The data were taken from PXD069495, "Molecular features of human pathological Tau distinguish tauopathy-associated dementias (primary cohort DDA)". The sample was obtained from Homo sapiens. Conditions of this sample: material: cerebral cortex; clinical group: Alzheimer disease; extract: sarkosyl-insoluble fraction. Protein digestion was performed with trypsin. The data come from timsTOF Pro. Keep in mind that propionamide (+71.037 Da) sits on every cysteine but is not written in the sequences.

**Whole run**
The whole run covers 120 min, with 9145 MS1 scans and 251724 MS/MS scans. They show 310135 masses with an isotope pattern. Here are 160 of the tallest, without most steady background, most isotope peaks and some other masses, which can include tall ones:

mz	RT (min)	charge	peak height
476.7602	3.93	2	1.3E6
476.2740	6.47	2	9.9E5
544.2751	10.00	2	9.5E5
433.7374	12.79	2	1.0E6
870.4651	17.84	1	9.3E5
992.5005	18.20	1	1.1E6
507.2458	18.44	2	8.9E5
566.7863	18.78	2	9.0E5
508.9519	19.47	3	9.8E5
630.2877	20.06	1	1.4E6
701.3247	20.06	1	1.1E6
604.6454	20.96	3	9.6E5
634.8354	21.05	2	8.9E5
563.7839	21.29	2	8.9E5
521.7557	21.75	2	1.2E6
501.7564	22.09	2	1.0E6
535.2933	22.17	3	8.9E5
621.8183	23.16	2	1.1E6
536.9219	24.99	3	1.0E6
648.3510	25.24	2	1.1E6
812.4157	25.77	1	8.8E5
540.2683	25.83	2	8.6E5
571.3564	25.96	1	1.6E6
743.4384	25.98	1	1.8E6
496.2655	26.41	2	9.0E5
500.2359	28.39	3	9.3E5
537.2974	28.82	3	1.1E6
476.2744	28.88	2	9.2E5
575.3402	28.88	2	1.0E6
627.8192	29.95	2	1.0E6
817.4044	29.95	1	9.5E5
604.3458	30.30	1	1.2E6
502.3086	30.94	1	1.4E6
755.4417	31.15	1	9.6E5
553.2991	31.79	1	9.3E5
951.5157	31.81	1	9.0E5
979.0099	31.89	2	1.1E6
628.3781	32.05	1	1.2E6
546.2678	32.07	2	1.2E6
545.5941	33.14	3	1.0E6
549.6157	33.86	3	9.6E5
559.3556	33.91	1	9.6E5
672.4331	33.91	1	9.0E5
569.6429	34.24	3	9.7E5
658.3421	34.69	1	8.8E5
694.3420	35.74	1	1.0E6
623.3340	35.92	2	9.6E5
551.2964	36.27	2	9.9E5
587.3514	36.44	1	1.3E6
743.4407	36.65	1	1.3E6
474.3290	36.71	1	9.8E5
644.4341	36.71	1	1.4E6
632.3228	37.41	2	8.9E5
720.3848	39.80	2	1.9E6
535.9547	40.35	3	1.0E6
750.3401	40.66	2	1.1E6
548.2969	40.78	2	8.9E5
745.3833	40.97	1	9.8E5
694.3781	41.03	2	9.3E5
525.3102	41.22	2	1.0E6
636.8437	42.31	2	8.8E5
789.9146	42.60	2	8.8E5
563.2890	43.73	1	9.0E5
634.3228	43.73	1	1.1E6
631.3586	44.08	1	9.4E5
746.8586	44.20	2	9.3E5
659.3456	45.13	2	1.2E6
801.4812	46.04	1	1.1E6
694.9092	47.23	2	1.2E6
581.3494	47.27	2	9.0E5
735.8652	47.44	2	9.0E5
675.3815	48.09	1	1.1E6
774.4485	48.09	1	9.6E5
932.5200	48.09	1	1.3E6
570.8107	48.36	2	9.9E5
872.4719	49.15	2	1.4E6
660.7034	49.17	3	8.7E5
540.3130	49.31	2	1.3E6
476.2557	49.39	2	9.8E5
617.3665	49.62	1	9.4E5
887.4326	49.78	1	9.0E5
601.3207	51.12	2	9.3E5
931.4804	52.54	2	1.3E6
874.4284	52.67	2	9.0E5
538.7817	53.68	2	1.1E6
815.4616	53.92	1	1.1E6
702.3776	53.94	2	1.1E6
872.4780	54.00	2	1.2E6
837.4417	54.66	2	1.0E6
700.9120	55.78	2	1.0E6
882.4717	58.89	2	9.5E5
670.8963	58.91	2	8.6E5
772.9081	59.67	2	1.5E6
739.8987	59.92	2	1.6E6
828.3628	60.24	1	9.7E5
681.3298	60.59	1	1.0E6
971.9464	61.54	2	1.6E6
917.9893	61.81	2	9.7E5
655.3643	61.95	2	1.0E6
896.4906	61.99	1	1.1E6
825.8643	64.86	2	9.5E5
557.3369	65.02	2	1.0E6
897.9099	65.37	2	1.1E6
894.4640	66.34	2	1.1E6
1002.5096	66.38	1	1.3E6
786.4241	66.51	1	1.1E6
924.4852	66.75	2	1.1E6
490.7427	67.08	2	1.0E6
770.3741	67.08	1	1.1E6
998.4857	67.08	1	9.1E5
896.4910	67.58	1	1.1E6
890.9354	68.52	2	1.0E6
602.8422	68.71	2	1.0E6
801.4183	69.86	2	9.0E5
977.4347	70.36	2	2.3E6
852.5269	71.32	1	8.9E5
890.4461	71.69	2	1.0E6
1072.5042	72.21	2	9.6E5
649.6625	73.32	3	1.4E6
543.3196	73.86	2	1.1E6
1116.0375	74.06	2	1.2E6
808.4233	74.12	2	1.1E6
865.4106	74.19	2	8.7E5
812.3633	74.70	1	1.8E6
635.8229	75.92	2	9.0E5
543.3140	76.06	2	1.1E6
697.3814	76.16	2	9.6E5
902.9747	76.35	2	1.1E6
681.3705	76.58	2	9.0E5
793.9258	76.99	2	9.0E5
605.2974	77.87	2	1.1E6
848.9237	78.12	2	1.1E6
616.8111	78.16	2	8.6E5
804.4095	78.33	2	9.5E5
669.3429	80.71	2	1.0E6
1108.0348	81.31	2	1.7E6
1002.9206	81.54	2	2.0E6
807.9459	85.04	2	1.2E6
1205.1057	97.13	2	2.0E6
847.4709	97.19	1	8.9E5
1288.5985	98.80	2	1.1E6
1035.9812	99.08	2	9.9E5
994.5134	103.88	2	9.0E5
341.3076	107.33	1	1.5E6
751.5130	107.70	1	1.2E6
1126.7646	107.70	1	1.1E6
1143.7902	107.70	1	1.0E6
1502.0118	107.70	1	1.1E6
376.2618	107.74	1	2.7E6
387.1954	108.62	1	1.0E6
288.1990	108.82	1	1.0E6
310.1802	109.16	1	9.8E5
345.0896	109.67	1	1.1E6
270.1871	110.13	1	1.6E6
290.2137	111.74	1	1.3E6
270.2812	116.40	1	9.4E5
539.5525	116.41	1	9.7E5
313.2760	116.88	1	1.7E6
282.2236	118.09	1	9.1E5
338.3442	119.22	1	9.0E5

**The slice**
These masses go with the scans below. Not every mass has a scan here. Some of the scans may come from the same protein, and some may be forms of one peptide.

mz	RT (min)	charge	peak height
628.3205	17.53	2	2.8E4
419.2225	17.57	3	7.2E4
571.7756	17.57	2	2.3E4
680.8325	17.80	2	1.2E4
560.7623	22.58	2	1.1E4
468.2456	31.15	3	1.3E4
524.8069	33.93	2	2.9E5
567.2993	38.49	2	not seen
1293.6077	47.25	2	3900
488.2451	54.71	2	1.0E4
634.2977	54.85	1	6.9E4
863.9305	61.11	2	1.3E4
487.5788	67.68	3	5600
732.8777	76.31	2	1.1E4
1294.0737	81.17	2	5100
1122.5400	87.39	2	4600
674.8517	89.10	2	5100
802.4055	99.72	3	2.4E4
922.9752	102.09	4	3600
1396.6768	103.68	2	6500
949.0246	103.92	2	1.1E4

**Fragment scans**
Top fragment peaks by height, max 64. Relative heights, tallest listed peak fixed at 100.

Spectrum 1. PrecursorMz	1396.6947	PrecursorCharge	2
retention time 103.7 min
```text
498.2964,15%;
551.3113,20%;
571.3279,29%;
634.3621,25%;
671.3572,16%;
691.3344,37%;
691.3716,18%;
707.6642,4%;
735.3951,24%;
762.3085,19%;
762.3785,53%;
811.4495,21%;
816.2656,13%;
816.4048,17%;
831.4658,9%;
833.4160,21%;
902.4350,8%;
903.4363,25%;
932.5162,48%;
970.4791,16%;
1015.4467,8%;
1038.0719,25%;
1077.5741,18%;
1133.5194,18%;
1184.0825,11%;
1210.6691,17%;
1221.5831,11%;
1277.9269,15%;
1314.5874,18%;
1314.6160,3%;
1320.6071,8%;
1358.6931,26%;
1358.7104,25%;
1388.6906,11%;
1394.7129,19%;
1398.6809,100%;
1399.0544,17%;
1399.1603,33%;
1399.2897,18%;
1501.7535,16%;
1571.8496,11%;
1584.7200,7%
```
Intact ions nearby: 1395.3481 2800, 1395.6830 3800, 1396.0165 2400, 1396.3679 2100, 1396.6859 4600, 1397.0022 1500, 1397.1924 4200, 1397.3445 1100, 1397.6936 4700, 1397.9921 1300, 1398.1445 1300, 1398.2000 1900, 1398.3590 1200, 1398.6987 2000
Top hit: VEAVYVLGTYLWTDVYSAAPAGAQTF
Posterior probability: 0.90
Assignments: 691.33 y7+, 762.38 y8+, 833.42 y9+, 1398.68 y14+, 1584.72 y15+, 831.47 b8+, 932.52 b9+, 1394.71 b12+, 816.40 y9-NH3+, 902.44 y10-H2O+, 903.44 y10-NH3+, 1077.57 b10-H2O+

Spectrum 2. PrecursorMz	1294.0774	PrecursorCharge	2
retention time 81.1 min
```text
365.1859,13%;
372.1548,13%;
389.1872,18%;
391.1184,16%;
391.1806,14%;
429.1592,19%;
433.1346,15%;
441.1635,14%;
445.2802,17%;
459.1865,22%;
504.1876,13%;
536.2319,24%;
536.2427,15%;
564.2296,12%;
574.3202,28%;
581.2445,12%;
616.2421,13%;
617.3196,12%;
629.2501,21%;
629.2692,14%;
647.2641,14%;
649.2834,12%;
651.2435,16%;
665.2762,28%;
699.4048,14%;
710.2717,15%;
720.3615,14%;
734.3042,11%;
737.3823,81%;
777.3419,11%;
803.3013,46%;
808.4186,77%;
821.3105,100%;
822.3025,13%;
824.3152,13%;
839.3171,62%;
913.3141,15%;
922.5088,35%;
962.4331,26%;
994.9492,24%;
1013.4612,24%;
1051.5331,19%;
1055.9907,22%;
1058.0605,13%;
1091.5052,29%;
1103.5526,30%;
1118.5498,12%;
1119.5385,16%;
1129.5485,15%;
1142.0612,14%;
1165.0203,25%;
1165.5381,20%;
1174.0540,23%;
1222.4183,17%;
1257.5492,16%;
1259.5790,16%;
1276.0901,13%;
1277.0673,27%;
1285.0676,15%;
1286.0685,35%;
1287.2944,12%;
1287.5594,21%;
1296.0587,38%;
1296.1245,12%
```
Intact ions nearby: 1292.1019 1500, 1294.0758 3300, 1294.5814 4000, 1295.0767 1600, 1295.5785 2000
Top hit: EEFASTCPDDEEIELAYEQVAK
Posterior probability: 0.90
Assignments: 445.28 y4+, 574.32 y5+, 737.38 y6+, 808.42 y7+, 1055.99 y18++, 1091.51 y19++, 1165.02 y20++, 564.23 b5+, 665.28 b6+, 839.32 b7+, 720.36 y6-NH3+, 459.19 b4-H2O+, 647.26 b6-H2O+, 821.31 b7-H2O+, 536.23 a5+, 1285.07 parent-H2O++

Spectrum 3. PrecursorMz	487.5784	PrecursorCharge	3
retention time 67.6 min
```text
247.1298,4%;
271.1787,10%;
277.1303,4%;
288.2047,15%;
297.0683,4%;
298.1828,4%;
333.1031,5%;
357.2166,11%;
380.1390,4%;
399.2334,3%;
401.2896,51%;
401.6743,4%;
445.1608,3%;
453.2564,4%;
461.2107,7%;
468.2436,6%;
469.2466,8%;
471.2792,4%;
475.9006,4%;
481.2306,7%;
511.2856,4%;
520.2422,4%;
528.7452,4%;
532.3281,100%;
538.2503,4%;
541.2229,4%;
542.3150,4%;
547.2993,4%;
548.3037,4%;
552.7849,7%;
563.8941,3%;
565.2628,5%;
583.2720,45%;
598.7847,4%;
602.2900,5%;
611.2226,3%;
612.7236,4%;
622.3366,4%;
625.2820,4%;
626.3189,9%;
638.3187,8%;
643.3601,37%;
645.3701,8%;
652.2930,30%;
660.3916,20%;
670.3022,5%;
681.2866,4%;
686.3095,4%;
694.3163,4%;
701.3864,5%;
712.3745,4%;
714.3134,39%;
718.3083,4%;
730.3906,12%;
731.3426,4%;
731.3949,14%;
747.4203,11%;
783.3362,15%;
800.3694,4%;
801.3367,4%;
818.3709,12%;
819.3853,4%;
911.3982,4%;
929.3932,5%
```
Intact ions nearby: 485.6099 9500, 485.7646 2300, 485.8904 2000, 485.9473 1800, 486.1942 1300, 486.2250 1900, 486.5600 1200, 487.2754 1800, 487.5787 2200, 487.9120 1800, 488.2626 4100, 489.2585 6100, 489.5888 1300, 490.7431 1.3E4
Top hit: [Glu->pyro-Glu]-EDLKDMSQMILR
Posterior probability: 0.70
Could also be: other (prob. 0.30)
Assignments: 288.20 y2+, 401.29 y3+, 532.33 y4+, 660.39 y5+, 747.42 y6+, 468.24 b4+, 583.27 b5+, 714.31 b6+, 801.34 b7+, 929.39 b8+, 271.18 y2-NH3+, 643.36 y5-NH3+, 730.39 y6-NH3+, 552.78 y9-NH3++, 565.26 b5-H2O+, 783.34 b7-H2O+, 911.40 b8-H2O+, 357.22 int DLK

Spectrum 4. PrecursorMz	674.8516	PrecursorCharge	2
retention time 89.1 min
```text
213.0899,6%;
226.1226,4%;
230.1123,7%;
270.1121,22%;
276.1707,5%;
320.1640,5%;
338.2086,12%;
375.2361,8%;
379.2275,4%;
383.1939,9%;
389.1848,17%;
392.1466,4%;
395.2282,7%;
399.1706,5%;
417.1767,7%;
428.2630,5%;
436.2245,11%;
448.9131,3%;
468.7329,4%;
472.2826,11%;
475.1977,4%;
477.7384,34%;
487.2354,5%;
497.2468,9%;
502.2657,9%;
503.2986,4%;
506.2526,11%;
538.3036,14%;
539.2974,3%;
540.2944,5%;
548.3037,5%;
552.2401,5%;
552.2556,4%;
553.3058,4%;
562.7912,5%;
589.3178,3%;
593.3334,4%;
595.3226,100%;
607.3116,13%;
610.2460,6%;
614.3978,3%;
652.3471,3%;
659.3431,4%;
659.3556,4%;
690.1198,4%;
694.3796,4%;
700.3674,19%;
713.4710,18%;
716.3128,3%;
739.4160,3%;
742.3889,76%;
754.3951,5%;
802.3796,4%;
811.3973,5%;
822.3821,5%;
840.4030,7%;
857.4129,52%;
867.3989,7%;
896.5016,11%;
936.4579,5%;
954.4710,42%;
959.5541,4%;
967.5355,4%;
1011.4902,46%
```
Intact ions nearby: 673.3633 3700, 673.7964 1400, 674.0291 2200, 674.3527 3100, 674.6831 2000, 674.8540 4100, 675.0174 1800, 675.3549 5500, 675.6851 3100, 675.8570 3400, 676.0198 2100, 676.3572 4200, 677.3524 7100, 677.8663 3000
Top hit: [Glu->pyro-Glu]-ELLGPDFGYVTR
Posterior probability: 0.75
Could also be: other (prob. 0.25)
Assignments: 276.17 y2+, 375.24 y3+, 538.30 y4+, 595.32 y5+, 742.39 y6+, 857.41 y7+, 954.47 y8+, 477.74 y8++, 1011.49 y9+, 506.25 y9++, 562.79 y10++, 338.21 b3+, 395.23 b4+, 607.31 b6+, 811.40 b8+, 936.46 y8-H2O+, 468.73 y8-H2O++, 497.25 y9-H2O++, 320.16 int GYV, 383.19 int LGPD, 417.18 int GPDF

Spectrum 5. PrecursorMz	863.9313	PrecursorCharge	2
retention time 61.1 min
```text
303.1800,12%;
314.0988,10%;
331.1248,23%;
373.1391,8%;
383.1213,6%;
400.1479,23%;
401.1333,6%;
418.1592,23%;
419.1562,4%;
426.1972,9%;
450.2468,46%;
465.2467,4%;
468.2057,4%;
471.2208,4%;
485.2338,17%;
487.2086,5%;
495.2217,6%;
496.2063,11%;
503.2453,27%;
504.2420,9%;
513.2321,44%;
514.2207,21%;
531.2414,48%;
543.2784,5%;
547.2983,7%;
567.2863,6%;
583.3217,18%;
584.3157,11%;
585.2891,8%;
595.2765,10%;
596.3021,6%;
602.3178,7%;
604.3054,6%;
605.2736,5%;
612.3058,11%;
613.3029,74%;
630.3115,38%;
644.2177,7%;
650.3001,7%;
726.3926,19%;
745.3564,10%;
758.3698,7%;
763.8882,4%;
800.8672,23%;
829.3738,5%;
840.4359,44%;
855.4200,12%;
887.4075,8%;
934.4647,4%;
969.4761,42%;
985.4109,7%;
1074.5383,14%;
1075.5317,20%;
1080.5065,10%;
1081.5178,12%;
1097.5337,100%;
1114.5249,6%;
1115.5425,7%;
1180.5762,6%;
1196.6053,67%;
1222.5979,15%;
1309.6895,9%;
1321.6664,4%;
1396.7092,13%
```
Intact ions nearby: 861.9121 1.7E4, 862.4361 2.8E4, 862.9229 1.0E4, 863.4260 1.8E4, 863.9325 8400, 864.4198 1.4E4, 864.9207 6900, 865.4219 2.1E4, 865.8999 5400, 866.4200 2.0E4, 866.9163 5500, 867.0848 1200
Top hit: SNESLVQENLYFQR
Posterior probability: 0.99
Assignments: 303.18 y2+, 450.25 y3+, 613.30 y4+, 726.39 y5+, 840.44 y6+, 969.48 y7+, 485.23 y7++, 1097.53 y8+, 1196.61 y9+, 1309.69 y10+, 1396.71 y11+, 331.12 b3+, 418.16 b4+, 531.24 b5+, 630.31 b6+, 758.37 b7+, 887.41 b8+, 1114.52 b10+, 1080.51 y8-NH3+, 314.10 b3-NH3+, 400.15 b4-H2O+, 401.13 b4-NH3+, 513.23 b5-H2O+, 514.22 b5-NH3+, 612.31 b6-H2O+, 503.25 a5+, 602.32 a6+, 855.42 parent-NH3++, 471.22 int VQEN, 1081.52 y8-NH3+ M+1

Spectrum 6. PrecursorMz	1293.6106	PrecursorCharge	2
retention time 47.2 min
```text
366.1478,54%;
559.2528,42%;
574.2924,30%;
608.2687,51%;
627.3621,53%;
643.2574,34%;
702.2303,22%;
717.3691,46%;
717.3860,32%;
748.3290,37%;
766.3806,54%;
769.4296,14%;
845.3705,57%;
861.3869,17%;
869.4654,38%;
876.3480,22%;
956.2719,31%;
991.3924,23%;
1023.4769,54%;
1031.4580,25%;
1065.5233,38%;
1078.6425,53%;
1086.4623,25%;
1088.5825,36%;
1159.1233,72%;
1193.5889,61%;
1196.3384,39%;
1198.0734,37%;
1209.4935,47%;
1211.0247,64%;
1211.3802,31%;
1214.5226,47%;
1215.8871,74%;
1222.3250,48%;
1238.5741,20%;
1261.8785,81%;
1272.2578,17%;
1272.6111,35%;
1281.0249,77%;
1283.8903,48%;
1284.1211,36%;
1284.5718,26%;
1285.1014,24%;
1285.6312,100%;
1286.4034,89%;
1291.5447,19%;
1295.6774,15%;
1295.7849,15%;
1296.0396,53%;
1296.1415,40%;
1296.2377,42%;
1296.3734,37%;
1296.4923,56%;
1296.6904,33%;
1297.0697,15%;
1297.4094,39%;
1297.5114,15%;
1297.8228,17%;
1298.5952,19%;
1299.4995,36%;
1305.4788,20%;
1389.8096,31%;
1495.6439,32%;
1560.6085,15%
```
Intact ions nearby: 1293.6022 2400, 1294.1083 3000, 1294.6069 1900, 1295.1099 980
Top hit: not identified

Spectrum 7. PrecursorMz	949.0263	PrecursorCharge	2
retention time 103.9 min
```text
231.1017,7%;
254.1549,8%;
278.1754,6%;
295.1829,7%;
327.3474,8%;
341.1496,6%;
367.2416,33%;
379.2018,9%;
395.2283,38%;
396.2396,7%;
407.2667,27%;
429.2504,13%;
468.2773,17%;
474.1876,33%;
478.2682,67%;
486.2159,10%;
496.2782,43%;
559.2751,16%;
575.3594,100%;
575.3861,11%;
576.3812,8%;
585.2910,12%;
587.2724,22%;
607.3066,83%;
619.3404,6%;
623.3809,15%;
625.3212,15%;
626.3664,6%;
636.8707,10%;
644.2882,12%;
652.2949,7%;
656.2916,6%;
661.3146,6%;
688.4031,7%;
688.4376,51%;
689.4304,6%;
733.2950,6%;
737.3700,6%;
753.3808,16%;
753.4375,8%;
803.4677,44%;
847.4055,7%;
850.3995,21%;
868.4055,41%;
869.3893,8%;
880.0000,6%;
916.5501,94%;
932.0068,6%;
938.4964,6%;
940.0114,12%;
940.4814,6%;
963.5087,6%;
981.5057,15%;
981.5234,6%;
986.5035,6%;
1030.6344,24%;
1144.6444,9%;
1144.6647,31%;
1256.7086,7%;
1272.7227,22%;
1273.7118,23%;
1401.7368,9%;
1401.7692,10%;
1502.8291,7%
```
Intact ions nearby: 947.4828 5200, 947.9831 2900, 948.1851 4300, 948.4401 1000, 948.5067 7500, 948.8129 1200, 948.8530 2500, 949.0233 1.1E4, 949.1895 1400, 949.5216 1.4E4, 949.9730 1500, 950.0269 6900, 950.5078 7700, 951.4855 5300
Top hit: [Glu->pyro-Glu]-ELGLTEQDIIDLPALFK
Posterior probability: 0.75
Could also be: other (prob. 0.25)
Assignments: 407.27 y3+, 575.36 y5+, 688.44 y6+, 803.47 y7+, 916.55 y8+, 1144.66 y10+, 1272.72 y11+, 636.87 y11++, 1401.77 y12+, 1502.83 y13+, 395.23 b4+, 496.28 b5+, 625.32 b6+, 753.38 b7+, 868.41 b8+, 478.27 b5-H2O+, 607.31 b6-H2O+, 850.40 b8-H2O+, 1401.74 b13-H2O+, 254.15 a3+, 940.01 parent-H2O++, 429.25 int PALF, 474.19 int TEQD

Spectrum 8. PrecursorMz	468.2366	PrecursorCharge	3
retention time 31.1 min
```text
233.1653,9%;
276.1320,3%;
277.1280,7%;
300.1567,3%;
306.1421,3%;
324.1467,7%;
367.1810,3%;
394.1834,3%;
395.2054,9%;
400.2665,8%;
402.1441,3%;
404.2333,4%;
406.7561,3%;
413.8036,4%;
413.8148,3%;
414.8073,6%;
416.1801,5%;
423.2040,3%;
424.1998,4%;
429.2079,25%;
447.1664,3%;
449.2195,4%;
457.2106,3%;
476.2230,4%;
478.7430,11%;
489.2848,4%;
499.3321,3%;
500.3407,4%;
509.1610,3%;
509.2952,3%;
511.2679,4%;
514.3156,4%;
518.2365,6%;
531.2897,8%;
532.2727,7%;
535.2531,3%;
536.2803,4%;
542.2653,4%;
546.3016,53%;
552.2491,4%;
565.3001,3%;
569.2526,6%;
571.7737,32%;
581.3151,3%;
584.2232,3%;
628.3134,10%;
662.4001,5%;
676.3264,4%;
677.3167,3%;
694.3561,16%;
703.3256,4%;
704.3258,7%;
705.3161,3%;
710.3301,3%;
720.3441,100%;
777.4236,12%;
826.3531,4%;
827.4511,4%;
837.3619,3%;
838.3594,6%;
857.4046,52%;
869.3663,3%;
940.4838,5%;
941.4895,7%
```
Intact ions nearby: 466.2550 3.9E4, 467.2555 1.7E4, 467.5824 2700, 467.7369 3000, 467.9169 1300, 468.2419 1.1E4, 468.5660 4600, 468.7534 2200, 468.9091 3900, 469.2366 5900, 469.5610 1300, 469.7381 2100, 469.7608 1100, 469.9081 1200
Top hit: FLGEVHCGTNVR
Posterior probability: 0.99
Assignments: 489.28 y4+, 720.34 y6+, 478.74 y8++, 571.77 y10++, 628.31 y11++, 546.30 b5+, 857.40 b7+, 429.21 b7++, 703.33 y6-NH3+, 233.17 a2+, 300.16 int LGE, 423.20 int GEVH, 447.17 int CGTN

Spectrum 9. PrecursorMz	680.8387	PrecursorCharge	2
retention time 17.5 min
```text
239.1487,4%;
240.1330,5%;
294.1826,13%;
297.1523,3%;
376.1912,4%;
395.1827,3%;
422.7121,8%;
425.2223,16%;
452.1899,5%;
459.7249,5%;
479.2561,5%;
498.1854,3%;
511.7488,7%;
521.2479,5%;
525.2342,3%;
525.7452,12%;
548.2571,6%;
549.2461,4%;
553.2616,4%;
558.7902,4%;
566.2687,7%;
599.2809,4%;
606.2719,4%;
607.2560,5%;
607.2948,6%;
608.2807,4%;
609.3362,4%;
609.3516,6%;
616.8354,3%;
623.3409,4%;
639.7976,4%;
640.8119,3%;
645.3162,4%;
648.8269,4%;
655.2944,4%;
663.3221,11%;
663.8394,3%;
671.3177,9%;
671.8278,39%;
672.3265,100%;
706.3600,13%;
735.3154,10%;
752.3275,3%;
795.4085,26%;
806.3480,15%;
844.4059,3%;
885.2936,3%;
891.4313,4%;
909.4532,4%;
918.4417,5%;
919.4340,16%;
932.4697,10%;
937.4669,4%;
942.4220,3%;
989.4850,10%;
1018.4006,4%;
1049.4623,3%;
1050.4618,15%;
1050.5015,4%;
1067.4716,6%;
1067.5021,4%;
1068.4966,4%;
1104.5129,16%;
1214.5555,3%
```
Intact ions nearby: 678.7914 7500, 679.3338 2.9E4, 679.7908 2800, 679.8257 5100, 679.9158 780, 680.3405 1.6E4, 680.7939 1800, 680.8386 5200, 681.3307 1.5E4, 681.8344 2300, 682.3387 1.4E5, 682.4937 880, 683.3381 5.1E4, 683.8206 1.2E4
Top hit: QKDGHGEAIMFK
Posterior probability: 0.99
Assignments: 294.18 y2+, 425.22 y3+, 609.34 y5+, 795.41 y7+, 932.47 y8+, 989.49 y9+, 1104.51 y10+, 566.27 b5+, 752.33 b7+, 1067.50 b10+, 1214.56 b11+, 239.15 b2-H2O+, 240.13 b2-NH3+, 548.26 b5-H2O+, 549.25 b5-NH3+, 606.27 b6-NH3+, 735.32 b7-NH3+, 806.35 b8-NH3+, 918.44 b9-H2O+, 919.43 b9-NH3+, 459.72 b9-H2O++, 1050.46 b10-NH3+, 525.75 b10-NH3++, 599.28 b11-NH3++, 671.83 parent-H2O++, 672.33 parent-NH3++, 1068.50 b10+ M+1

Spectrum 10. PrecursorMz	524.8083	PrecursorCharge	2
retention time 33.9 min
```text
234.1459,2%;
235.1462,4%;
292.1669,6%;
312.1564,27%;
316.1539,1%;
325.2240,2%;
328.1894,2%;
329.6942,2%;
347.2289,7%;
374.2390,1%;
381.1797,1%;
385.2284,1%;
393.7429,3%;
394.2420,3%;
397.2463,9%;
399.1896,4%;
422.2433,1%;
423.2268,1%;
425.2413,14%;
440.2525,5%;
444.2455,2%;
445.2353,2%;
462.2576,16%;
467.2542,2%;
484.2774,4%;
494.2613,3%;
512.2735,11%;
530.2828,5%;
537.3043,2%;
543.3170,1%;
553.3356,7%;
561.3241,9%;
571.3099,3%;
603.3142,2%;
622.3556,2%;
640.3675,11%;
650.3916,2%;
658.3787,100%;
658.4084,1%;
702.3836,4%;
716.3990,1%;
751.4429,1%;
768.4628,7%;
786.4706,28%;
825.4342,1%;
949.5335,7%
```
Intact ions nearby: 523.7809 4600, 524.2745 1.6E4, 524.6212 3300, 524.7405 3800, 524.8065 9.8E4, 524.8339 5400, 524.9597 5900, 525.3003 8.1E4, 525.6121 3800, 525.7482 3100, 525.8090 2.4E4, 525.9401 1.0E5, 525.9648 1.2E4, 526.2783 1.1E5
Top hit: no confident match

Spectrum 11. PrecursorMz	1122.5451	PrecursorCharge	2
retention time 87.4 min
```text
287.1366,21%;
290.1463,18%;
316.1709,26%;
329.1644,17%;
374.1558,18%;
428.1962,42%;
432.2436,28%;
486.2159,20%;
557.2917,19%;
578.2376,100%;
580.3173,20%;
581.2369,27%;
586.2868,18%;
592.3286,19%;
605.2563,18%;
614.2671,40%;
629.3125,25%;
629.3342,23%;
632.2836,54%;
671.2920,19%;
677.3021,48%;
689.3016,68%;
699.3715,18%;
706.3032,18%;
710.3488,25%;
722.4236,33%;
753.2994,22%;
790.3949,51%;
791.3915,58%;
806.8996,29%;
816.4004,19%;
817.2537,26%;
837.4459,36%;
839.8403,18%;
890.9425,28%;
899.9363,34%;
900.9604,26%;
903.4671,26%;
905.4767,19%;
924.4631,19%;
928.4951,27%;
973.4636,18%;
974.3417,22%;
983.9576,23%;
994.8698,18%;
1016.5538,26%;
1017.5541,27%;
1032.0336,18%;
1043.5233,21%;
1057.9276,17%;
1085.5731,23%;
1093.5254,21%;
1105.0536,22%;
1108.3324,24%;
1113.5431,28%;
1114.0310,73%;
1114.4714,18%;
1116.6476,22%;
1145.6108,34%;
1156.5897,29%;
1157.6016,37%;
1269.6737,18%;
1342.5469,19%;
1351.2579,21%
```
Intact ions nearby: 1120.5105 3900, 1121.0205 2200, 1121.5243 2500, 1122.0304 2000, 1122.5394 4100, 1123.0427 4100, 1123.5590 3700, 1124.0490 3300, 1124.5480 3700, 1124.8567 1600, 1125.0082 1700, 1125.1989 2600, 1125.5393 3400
Top hit: ASWTWGPEGQGAILLVNCDR
Posterior probability: 0.99
Assignments: 290.15 y2+, 578.24 y4+, 677.30 y5+, 790.39 y6+, 903.47 y7+, 1016.55 y8+, 806.90 y15++, 899.94 y16++, 1043.52 y18++, 632.28 b5+, 689.30 b6+, 890.94 y16-H2O++, 428.20 b4-H2O+, 614.27 b5-H2O+, 671.29 b6-H2O+, 1113.54 parent-H2O++, 1114.03 parent-NH3++, 1017.55 y8+ M+1

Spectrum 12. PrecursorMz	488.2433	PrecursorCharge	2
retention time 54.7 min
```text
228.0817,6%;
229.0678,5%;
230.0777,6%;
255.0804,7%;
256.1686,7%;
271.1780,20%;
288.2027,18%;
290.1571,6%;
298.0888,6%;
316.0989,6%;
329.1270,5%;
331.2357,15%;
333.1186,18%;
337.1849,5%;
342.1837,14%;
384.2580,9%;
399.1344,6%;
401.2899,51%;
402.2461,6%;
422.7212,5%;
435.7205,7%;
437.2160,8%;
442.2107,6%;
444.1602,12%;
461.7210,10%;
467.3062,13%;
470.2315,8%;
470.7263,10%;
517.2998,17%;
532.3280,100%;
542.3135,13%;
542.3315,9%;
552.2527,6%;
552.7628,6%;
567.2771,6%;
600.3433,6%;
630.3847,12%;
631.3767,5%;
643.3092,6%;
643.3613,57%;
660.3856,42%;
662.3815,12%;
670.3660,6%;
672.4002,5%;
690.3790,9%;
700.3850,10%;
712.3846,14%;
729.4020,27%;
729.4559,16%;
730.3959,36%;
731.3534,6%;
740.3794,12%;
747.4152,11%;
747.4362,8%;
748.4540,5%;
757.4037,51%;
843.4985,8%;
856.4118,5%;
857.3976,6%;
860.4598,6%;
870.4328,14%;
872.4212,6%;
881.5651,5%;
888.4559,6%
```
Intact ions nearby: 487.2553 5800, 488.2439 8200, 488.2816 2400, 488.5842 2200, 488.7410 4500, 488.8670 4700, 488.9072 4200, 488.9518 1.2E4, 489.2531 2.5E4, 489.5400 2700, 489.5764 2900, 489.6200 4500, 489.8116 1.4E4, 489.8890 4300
Top hit: DMS[Dehydrated]QMILR
Posterior probability: 0.60
Could also be: D[Dehydrated]MSQMILR (prob. 0.25)
Too few site-determining ions to place the modification firmly.
Assignments, assuming the first: 288.20 y2+, 401.29 y3+, 532.33 y4+, 660.39 y5+, 729.40 y6+, 860.46 y7+, 316.10 b3+, 444.16 b4+, 271.18 y2-NH3+, 384.26 y3-NH3+, 643.36 y5-NH3+, 712.38 y6-NH3+, 229.07 b2-H2O+, 298.09 b3-H2O+, 329.13 int MS[Dehydrated]Q, 442.21 int S[Dehydrated]QMI

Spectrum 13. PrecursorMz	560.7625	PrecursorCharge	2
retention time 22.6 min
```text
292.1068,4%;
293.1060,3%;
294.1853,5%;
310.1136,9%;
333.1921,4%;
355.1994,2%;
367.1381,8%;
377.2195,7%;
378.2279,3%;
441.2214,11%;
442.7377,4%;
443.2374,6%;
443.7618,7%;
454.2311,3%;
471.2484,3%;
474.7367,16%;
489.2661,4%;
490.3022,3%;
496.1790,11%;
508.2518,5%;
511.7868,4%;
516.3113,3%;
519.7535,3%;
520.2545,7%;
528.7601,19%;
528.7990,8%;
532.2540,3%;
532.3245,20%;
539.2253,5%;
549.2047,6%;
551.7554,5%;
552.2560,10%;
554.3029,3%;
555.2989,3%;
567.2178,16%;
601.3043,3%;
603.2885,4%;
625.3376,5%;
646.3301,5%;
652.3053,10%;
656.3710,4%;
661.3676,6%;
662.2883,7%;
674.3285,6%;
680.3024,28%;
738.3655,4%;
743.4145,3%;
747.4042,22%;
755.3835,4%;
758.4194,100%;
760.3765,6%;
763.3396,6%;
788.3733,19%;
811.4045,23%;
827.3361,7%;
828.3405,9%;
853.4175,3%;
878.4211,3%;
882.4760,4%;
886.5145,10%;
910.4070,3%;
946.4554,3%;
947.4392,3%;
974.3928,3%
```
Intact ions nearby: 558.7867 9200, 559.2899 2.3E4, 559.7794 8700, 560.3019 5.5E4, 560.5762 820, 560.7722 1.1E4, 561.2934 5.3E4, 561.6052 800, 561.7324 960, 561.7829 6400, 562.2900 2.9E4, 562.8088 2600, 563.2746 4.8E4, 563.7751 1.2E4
Against scan 9, this peptide measures about 240.15 Da lighter. Recurring here: that scan's y2+. Moved by the same mass: that scan's b10+ to 827.34 (b8+ here), b11+ to 974.39 (b9+ here).
Top hit: DGHGEAIM[Oxidation]FK
Posterior probability: 0.99
Assignments: 294.19 y2+, 441.22 y3+, 554.30 y4+, 625.34 y5+, 811.40 y7+, 474.74 y8++, 310.11 b3+, 367.14 b4+, 496.18 b5+, 567.22 b6+, 680.30 b7+, 827.34 b8+, 974.39 b9+, 377.22 y3-CH4SO+, 490.30 y4-CH4SO+, 747.40 y7-CH4SO+, 442.74 y8-CH4SO++, 292.11 b3-H2O+, 549.20 b6-H2O+, 662.29 b7-H2O+, 763.34 b8-CH4SO+, 910.41 b9-CH4SO+, 539.23 a6+, 652.31 a7+, 528.76 parent-CH4SO++, 551.76 parent-H2O++

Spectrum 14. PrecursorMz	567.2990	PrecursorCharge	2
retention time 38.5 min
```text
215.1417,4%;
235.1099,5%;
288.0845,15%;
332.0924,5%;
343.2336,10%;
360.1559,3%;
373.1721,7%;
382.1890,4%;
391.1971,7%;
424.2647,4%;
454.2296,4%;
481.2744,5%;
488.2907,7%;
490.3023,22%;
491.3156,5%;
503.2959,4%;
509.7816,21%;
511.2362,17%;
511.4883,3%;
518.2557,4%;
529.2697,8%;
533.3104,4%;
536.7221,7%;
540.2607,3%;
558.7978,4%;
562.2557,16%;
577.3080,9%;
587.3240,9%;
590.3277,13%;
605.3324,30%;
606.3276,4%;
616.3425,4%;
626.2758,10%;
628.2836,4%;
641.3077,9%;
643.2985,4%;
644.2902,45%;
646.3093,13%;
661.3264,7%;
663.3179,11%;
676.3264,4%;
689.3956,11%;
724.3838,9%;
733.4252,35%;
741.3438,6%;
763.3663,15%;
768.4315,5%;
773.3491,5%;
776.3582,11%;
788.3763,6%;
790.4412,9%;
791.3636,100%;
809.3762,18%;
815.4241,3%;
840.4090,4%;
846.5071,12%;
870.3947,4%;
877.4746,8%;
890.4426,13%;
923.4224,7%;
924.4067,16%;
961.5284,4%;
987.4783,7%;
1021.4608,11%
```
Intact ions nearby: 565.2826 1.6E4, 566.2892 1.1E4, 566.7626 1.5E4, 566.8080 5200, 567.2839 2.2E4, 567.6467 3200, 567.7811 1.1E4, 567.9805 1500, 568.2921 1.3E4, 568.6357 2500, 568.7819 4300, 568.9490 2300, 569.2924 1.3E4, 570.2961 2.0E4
Top hit: DGN[Deamidated]LKDFPVK
Posterior probability: 0.99
Assignments: 343.23 y3+, 490.30 y4+, 605.33 y5+, 733.43 y6+, 846.51 y7+, 961.53 y8+, 481.27 y8++, 509.78 y9++, 288.08 b3+, 529.27 b5+, 644.29 b6+, 791.36 b7+, 987.48 b9+, 587.32 y5-H2O+, 626.28 b6-H2O+, 773.35 b7-H2O+, 870.39 b8-H2O+, 763.37 a7+, 360.16 int DFP, 391.20 int KDF

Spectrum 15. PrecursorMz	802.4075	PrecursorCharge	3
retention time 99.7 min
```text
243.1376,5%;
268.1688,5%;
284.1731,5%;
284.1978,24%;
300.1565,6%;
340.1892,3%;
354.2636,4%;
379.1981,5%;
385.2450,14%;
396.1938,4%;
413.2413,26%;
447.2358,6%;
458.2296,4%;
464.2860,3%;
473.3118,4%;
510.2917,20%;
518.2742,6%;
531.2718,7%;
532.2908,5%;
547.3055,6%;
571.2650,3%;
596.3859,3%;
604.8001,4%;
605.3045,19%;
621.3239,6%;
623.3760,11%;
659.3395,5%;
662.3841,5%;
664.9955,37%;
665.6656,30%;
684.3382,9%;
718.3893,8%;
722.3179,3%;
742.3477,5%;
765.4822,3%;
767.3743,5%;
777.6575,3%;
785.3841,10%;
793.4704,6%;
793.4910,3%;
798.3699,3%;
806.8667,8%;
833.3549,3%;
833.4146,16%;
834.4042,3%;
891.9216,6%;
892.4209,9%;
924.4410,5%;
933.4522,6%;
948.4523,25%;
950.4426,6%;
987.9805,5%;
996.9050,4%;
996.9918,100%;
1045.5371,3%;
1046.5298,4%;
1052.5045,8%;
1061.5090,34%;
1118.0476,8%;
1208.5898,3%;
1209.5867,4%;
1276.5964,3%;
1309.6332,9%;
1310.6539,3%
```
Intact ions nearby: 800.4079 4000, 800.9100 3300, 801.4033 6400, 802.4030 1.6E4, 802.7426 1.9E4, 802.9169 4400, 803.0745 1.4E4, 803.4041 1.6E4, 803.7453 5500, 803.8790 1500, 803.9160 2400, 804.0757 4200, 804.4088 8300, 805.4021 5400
Top hit: GLLEPLGLECTFIDDISAYHK
Posterior probability: 0.99
Assignments: 284.17 y2+, 447.24 y3+, 518.27 y4+, 605.30 y5+, 718.39 y6+, 833.41 y7+, 948.45 y8+, 1061.51 y9+, 531.27 y9++, 1208.59 y10+, 604.80 y10++, 1309.63 y11+, 742.35 y12++, 806.87 y13++, 891.92 y15++, 996.99 y17++, 1118.05 y19++, 284.20 b3+, 413.24 b4+, 510.29 b5+, 623.38 b6+, 793.49 b8+, 798.37 y13-NH3++, 987.98 y17-H2O++, 1052.50 y18-H2O++, 662.38 b7-H2O+, 385.25 a4+, 765.48 a8+, 300.16 int GLE, 340.19 int LEP, 684.34 int PLGLEC, 892.42 y15++ M+1, 1209.59 y10+ M+1

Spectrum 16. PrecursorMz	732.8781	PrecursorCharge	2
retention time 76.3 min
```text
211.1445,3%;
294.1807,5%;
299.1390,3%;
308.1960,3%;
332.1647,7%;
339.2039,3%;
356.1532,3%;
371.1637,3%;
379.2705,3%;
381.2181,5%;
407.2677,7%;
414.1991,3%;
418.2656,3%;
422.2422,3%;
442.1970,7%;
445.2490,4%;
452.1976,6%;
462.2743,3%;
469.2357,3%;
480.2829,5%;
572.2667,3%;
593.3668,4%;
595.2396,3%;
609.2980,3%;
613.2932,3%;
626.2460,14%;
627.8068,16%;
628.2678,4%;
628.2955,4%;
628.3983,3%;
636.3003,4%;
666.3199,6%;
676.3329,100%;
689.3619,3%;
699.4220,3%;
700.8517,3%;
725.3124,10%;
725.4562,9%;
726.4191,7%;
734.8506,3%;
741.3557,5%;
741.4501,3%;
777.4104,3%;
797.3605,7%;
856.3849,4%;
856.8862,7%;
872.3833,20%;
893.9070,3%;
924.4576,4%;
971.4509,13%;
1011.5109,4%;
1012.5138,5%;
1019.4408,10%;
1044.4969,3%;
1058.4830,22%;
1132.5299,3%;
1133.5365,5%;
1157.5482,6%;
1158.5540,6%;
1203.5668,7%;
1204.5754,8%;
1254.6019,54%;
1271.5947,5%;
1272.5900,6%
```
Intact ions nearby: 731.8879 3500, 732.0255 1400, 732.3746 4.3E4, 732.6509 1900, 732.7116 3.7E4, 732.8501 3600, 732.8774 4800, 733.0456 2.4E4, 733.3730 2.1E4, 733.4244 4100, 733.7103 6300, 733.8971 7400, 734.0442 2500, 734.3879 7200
Top hit: LPPVSVFVCCMK
Posterior probability: 0.99
Assignments: 452.20 y3+, 626.25 y4+, 725.31 y5+, 872.38 y6+, 971.45 y7+, 1058.48 y8+, 1157.55 y9+, 1254.60 y10+, 627.81 y10++, 676.33 y11++, 211.14 b2+, 308.20 b3+, 407.27 b4+, 593.37 b6+, 379.27 a4+, 294.18 int PPV, 480.28 int PPVSV, 595.24 int FVCC, 1158.55 y9+ M+1

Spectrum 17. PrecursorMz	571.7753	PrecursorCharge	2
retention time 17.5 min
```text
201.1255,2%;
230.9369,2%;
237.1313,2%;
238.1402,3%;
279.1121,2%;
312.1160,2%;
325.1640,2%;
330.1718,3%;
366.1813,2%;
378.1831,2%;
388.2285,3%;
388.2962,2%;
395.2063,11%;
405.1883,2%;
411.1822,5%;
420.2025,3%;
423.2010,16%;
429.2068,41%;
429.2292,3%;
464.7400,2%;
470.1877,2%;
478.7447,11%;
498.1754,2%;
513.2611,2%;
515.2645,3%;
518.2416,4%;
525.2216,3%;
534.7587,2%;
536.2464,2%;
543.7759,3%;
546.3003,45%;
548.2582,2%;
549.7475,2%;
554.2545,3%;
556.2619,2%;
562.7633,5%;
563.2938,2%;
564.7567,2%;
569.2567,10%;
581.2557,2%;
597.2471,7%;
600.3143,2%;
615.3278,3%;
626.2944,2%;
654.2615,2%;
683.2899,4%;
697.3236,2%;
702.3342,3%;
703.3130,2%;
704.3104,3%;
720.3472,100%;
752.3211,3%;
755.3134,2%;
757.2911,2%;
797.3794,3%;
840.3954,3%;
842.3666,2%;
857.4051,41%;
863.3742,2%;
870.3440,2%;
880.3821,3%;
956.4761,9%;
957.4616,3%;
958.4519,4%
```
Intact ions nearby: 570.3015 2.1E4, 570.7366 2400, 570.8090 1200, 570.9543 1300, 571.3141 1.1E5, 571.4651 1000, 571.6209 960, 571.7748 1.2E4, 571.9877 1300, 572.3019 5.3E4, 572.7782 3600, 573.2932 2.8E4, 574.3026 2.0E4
Relative to scan 8, the neutral mass is about 260.15 Da lighter. Recurring here: scan 8's y6+ and y8++. Shifted by that mass: scan 8's b7+ to 597.25 (b5+ here).
Top hit: GEVHCGTNVR
Posterior probability: 0.99
Assignments: 388.23 y3+, 546.30 y5+, 720.35 y6+, 857.41 y7+, 429.21 y7++, 956.48 y8+, 478.74 y8++, 423.20 b4+, 597.25 b5+, 654.26 b6+, 755.31 b7+, 702.33 y6-H2O+, 703.31 y6-NH3+, 420.20 y7-H2O++, 405.19 b4-H2O+, 395.21 a4+, 562.76 parent-H2O++, 411.18 int VHC

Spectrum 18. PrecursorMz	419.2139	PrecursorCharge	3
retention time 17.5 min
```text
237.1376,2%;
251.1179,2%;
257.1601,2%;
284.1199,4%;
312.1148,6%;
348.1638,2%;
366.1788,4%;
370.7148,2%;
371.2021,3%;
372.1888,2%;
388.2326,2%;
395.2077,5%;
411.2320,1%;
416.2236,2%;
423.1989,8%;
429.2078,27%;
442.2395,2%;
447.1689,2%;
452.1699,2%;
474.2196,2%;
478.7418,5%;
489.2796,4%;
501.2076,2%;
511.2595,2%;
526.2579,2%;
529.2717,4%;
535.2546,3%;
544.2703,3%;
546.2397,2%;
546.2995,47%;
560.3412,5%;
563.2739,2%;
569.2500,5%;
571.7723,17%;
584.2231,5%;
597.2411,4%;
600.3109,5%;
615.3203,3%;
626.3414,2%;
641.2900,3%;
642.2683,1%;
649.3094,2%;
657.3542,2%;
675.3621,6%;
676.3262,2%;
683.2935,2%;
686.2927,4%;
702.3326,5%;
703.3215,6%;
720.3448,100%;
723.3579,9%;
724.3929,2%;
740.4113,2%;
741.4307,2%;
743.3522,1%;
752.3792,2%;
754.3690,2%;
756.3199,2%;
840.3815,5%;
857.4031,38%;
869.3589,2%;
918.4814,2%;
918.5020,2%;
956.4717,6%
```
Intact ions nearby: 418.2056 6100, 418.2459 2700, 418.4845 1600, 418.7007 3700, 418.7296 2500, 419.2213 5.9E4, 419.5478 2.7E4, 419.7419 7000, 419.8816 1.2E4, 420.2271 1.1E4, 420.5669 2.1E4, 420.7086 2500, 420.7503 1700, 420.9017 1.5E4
Relative to scan 17, the neutral mass is about 113.08 Da heavier. The two peak together, so the shorter may have broken off the longer in the ion source. Recurring here: scan 17's y3+, y5+, y6+, y7+, y7++, y8+ and y8++.
Top hit: LGEVHCGTNVR
Posterior probability: 0.99
Assignments: 388.23 y3+, 489.28 y4+, 546.30 y5+, 720.34 y6+, 857.40 y7+, 429.21 y7++, 956.47 y8+, 478.74 y8++, 571.77 y10++, 257.16 y2-NH3+, 371.20 y3-NH3+, 529.27 y5-NH3+, 702.33 y6-H2O+, 703.32 y6-NH3+, 840.38 y7-NH3+, 284.12 int HC-CO, 312.11 int HC, 348.16 int EVH-H2O, 366.18 int EVH, 372.19 int GTNV, 423.20 int GEVH, 447.17 int CGTN

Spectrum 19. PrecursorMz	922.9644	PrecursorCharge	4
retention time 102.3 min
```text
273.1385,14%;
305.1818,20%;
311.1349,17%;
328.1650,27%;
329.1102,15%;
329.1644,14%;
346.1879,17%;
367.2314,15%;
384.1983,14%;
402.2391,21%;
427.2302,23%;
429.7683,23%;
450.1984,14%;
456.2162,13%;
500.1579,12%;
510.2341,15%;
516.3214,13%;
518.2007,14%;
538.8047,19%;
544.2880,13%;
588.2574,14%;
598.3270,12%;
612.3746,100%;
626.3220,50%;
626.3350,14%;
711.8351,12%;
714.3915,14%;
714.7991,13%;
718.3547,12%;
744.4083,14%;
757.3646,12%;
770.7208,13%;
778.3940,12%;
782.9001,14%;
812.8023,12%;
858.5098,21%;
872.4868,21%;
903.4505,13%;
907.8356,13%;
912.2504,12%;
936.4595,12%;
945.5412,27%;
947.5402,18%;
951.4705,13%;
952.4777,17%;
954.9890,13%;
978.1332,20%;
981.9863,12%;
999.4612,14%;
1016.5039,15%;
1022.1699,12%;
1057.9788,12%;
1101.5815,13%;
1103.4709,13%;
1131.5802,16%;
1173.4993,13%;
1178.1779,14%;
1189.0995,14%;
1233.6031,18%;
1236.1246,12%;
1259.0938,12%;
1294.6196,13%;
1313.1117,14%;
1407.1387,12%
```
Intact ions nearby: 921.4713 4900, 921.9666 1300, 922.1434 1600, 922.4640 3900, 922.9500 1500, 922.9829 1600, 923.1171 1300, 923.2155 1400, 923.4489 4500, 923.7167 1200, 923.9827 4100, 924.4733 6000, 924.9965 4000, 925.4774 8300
Top hit: AQQVQAPVELYSDWLTVGHVDEFMSFVPIPGTK
Posterior probability: 0.90
Assignments: 305.18 y3+, 402.24 y4+, 612.37 y6+, 858.51 y8+, 945.54 y9+, 538.80 y10++, 328.17 b3+, 427.23 b4+, 626.32 b6+, 951.47 b9+, 1233.60 b22++, 311.13 b3-NH3+, 1407.14 b25-H2O++

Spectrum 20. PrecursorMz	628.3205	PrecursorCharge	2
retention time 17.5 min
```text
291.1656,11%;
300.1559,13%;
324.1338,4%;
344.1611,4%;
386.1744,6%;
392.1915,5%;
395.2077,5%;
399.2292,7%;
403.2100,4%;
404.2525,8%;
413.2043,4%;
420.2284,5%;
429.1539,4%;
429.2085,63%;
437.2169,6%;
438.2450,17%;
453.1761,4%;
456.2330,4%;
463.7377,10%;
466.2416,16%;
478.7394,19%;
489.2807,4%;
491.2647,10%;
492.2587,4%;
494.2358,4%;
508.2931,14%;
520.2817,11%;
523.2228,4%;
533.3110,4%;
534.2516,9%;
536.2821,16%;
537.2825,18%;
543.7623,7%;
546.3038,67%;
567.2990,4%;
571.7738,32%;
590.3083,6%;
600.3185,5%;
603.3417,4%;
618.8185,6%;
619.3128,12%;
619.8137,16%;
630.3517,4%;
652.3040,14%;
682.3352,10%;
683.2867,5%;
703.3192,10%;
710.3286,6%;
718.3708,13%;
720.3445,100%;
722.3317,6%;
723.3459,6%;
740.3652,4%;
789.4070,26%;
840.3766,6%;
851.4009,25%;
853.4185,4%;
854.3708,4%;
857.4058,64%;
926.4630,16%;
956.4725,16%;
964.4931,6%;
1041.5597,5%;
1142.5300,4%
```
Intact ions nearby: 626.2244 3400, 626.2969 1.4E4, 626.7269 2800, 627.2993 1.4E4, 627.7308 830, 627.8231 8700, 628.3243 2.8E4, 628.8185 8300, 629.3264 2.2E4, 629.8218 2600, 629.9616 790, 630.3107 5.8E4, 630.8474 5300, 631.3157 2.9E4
Same neutral mass as scan 18, at another charge and at about the same time. Recurring here: that scan's y4+, y5+, y6+, y7+, y7++, y8+, y8++ and y10++.
Top hit: LGEVHCGTNVR
Posterior probability: 0.99
Assignments: 489.28 y4+, 546.30 y5+, 720.34 y6+, 857.41 y7+, 429.21 y7++, 956.47 y8+, 478.74 y8++, 1142.53 y10+, 571.77 y10++, 300.16 b3+, 399.23 b4+, 536.28 b5+, 710.33 b6+, 703.32 y6-NH3+, 840.38 y7-NH3+, 534.25 y9-H2O++, 682.34 a6+, 619.31 parent-H2O++, 619.81 parent-H2O++ M+1

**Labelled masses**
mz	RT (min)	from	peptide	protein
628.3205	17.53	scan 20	LGEVHCGTNVR	PADI2
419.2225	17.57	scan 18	LGEVHCGTNVR	PADI2
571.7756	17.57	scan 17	GEVHCGTNVR	PADI2 (or a close relative)
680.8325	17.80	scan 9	QKDGHGEAIMFK	PADI2
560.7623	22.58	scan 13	DGHGEAIM[Oxidation]FK	PADI2
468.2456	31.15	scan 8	FLGEVHCGTNVR	PADI2
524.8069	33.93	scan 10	not assigned	-
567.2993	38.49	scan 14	DGN[Deamidated]LKDFPVK	PADI2
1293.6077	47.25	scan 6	not assigned	-
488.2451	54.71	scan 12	DMS[Dehydrated]QMILR (site uncertain)	PADI2
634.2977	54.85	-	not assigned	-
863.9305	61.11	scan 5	SNESLVQENLYFQR	PADI2
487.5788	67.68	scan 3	[Glu->pyro-Glu]-EDLKDMSQMILR (uncertain)	PADI2, if the peptide is right
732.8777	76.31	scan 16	LPPVSVFVCCMK	PADI2
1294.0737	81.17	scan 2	EEFASTCPDDEEIELAYEQVAK	CLIC1
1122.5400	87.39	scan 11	ASWTWGPEGQGAILLVNCDR	PADI2
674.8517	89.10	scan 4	[Glu->pyro-Glu]-ELLGPDFGYVTR (uncertain)	PADI2, if the peptide is right
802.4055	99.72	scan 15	GLLEPLGLECTFIDDISAYHK	PADI2
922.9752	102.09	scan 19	AQQVQAPVELYSDWLTVGHVDEFMSFVPIPGTK	PADI2
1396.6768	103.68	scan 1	VEAVYVLGTYLWTDVYSAAPAGAQTF	PADI2
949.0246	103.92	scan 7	[Glu->pyro-Glu]-ELGLTEQDIIDLPALFK (uncertain)	PADI2, if the peptide is right

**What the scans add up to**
- Scans 1, 5, 8, 9, 11, 12, 13, 14, 15, 16, 17, 18, 19 and 20: 13 peptides of Protein-arginine deiminase type-2 (PADI2, Q9Y2J8). These scans cover residues 15-40, 138-157, 180-187, 304-315, 374-383, 453-485, 505-516, 533-546 and 620-652 of its 665 residues. 1 of the peptides could also come from a close relative. Scans 3, 4 and 7 may belong here too.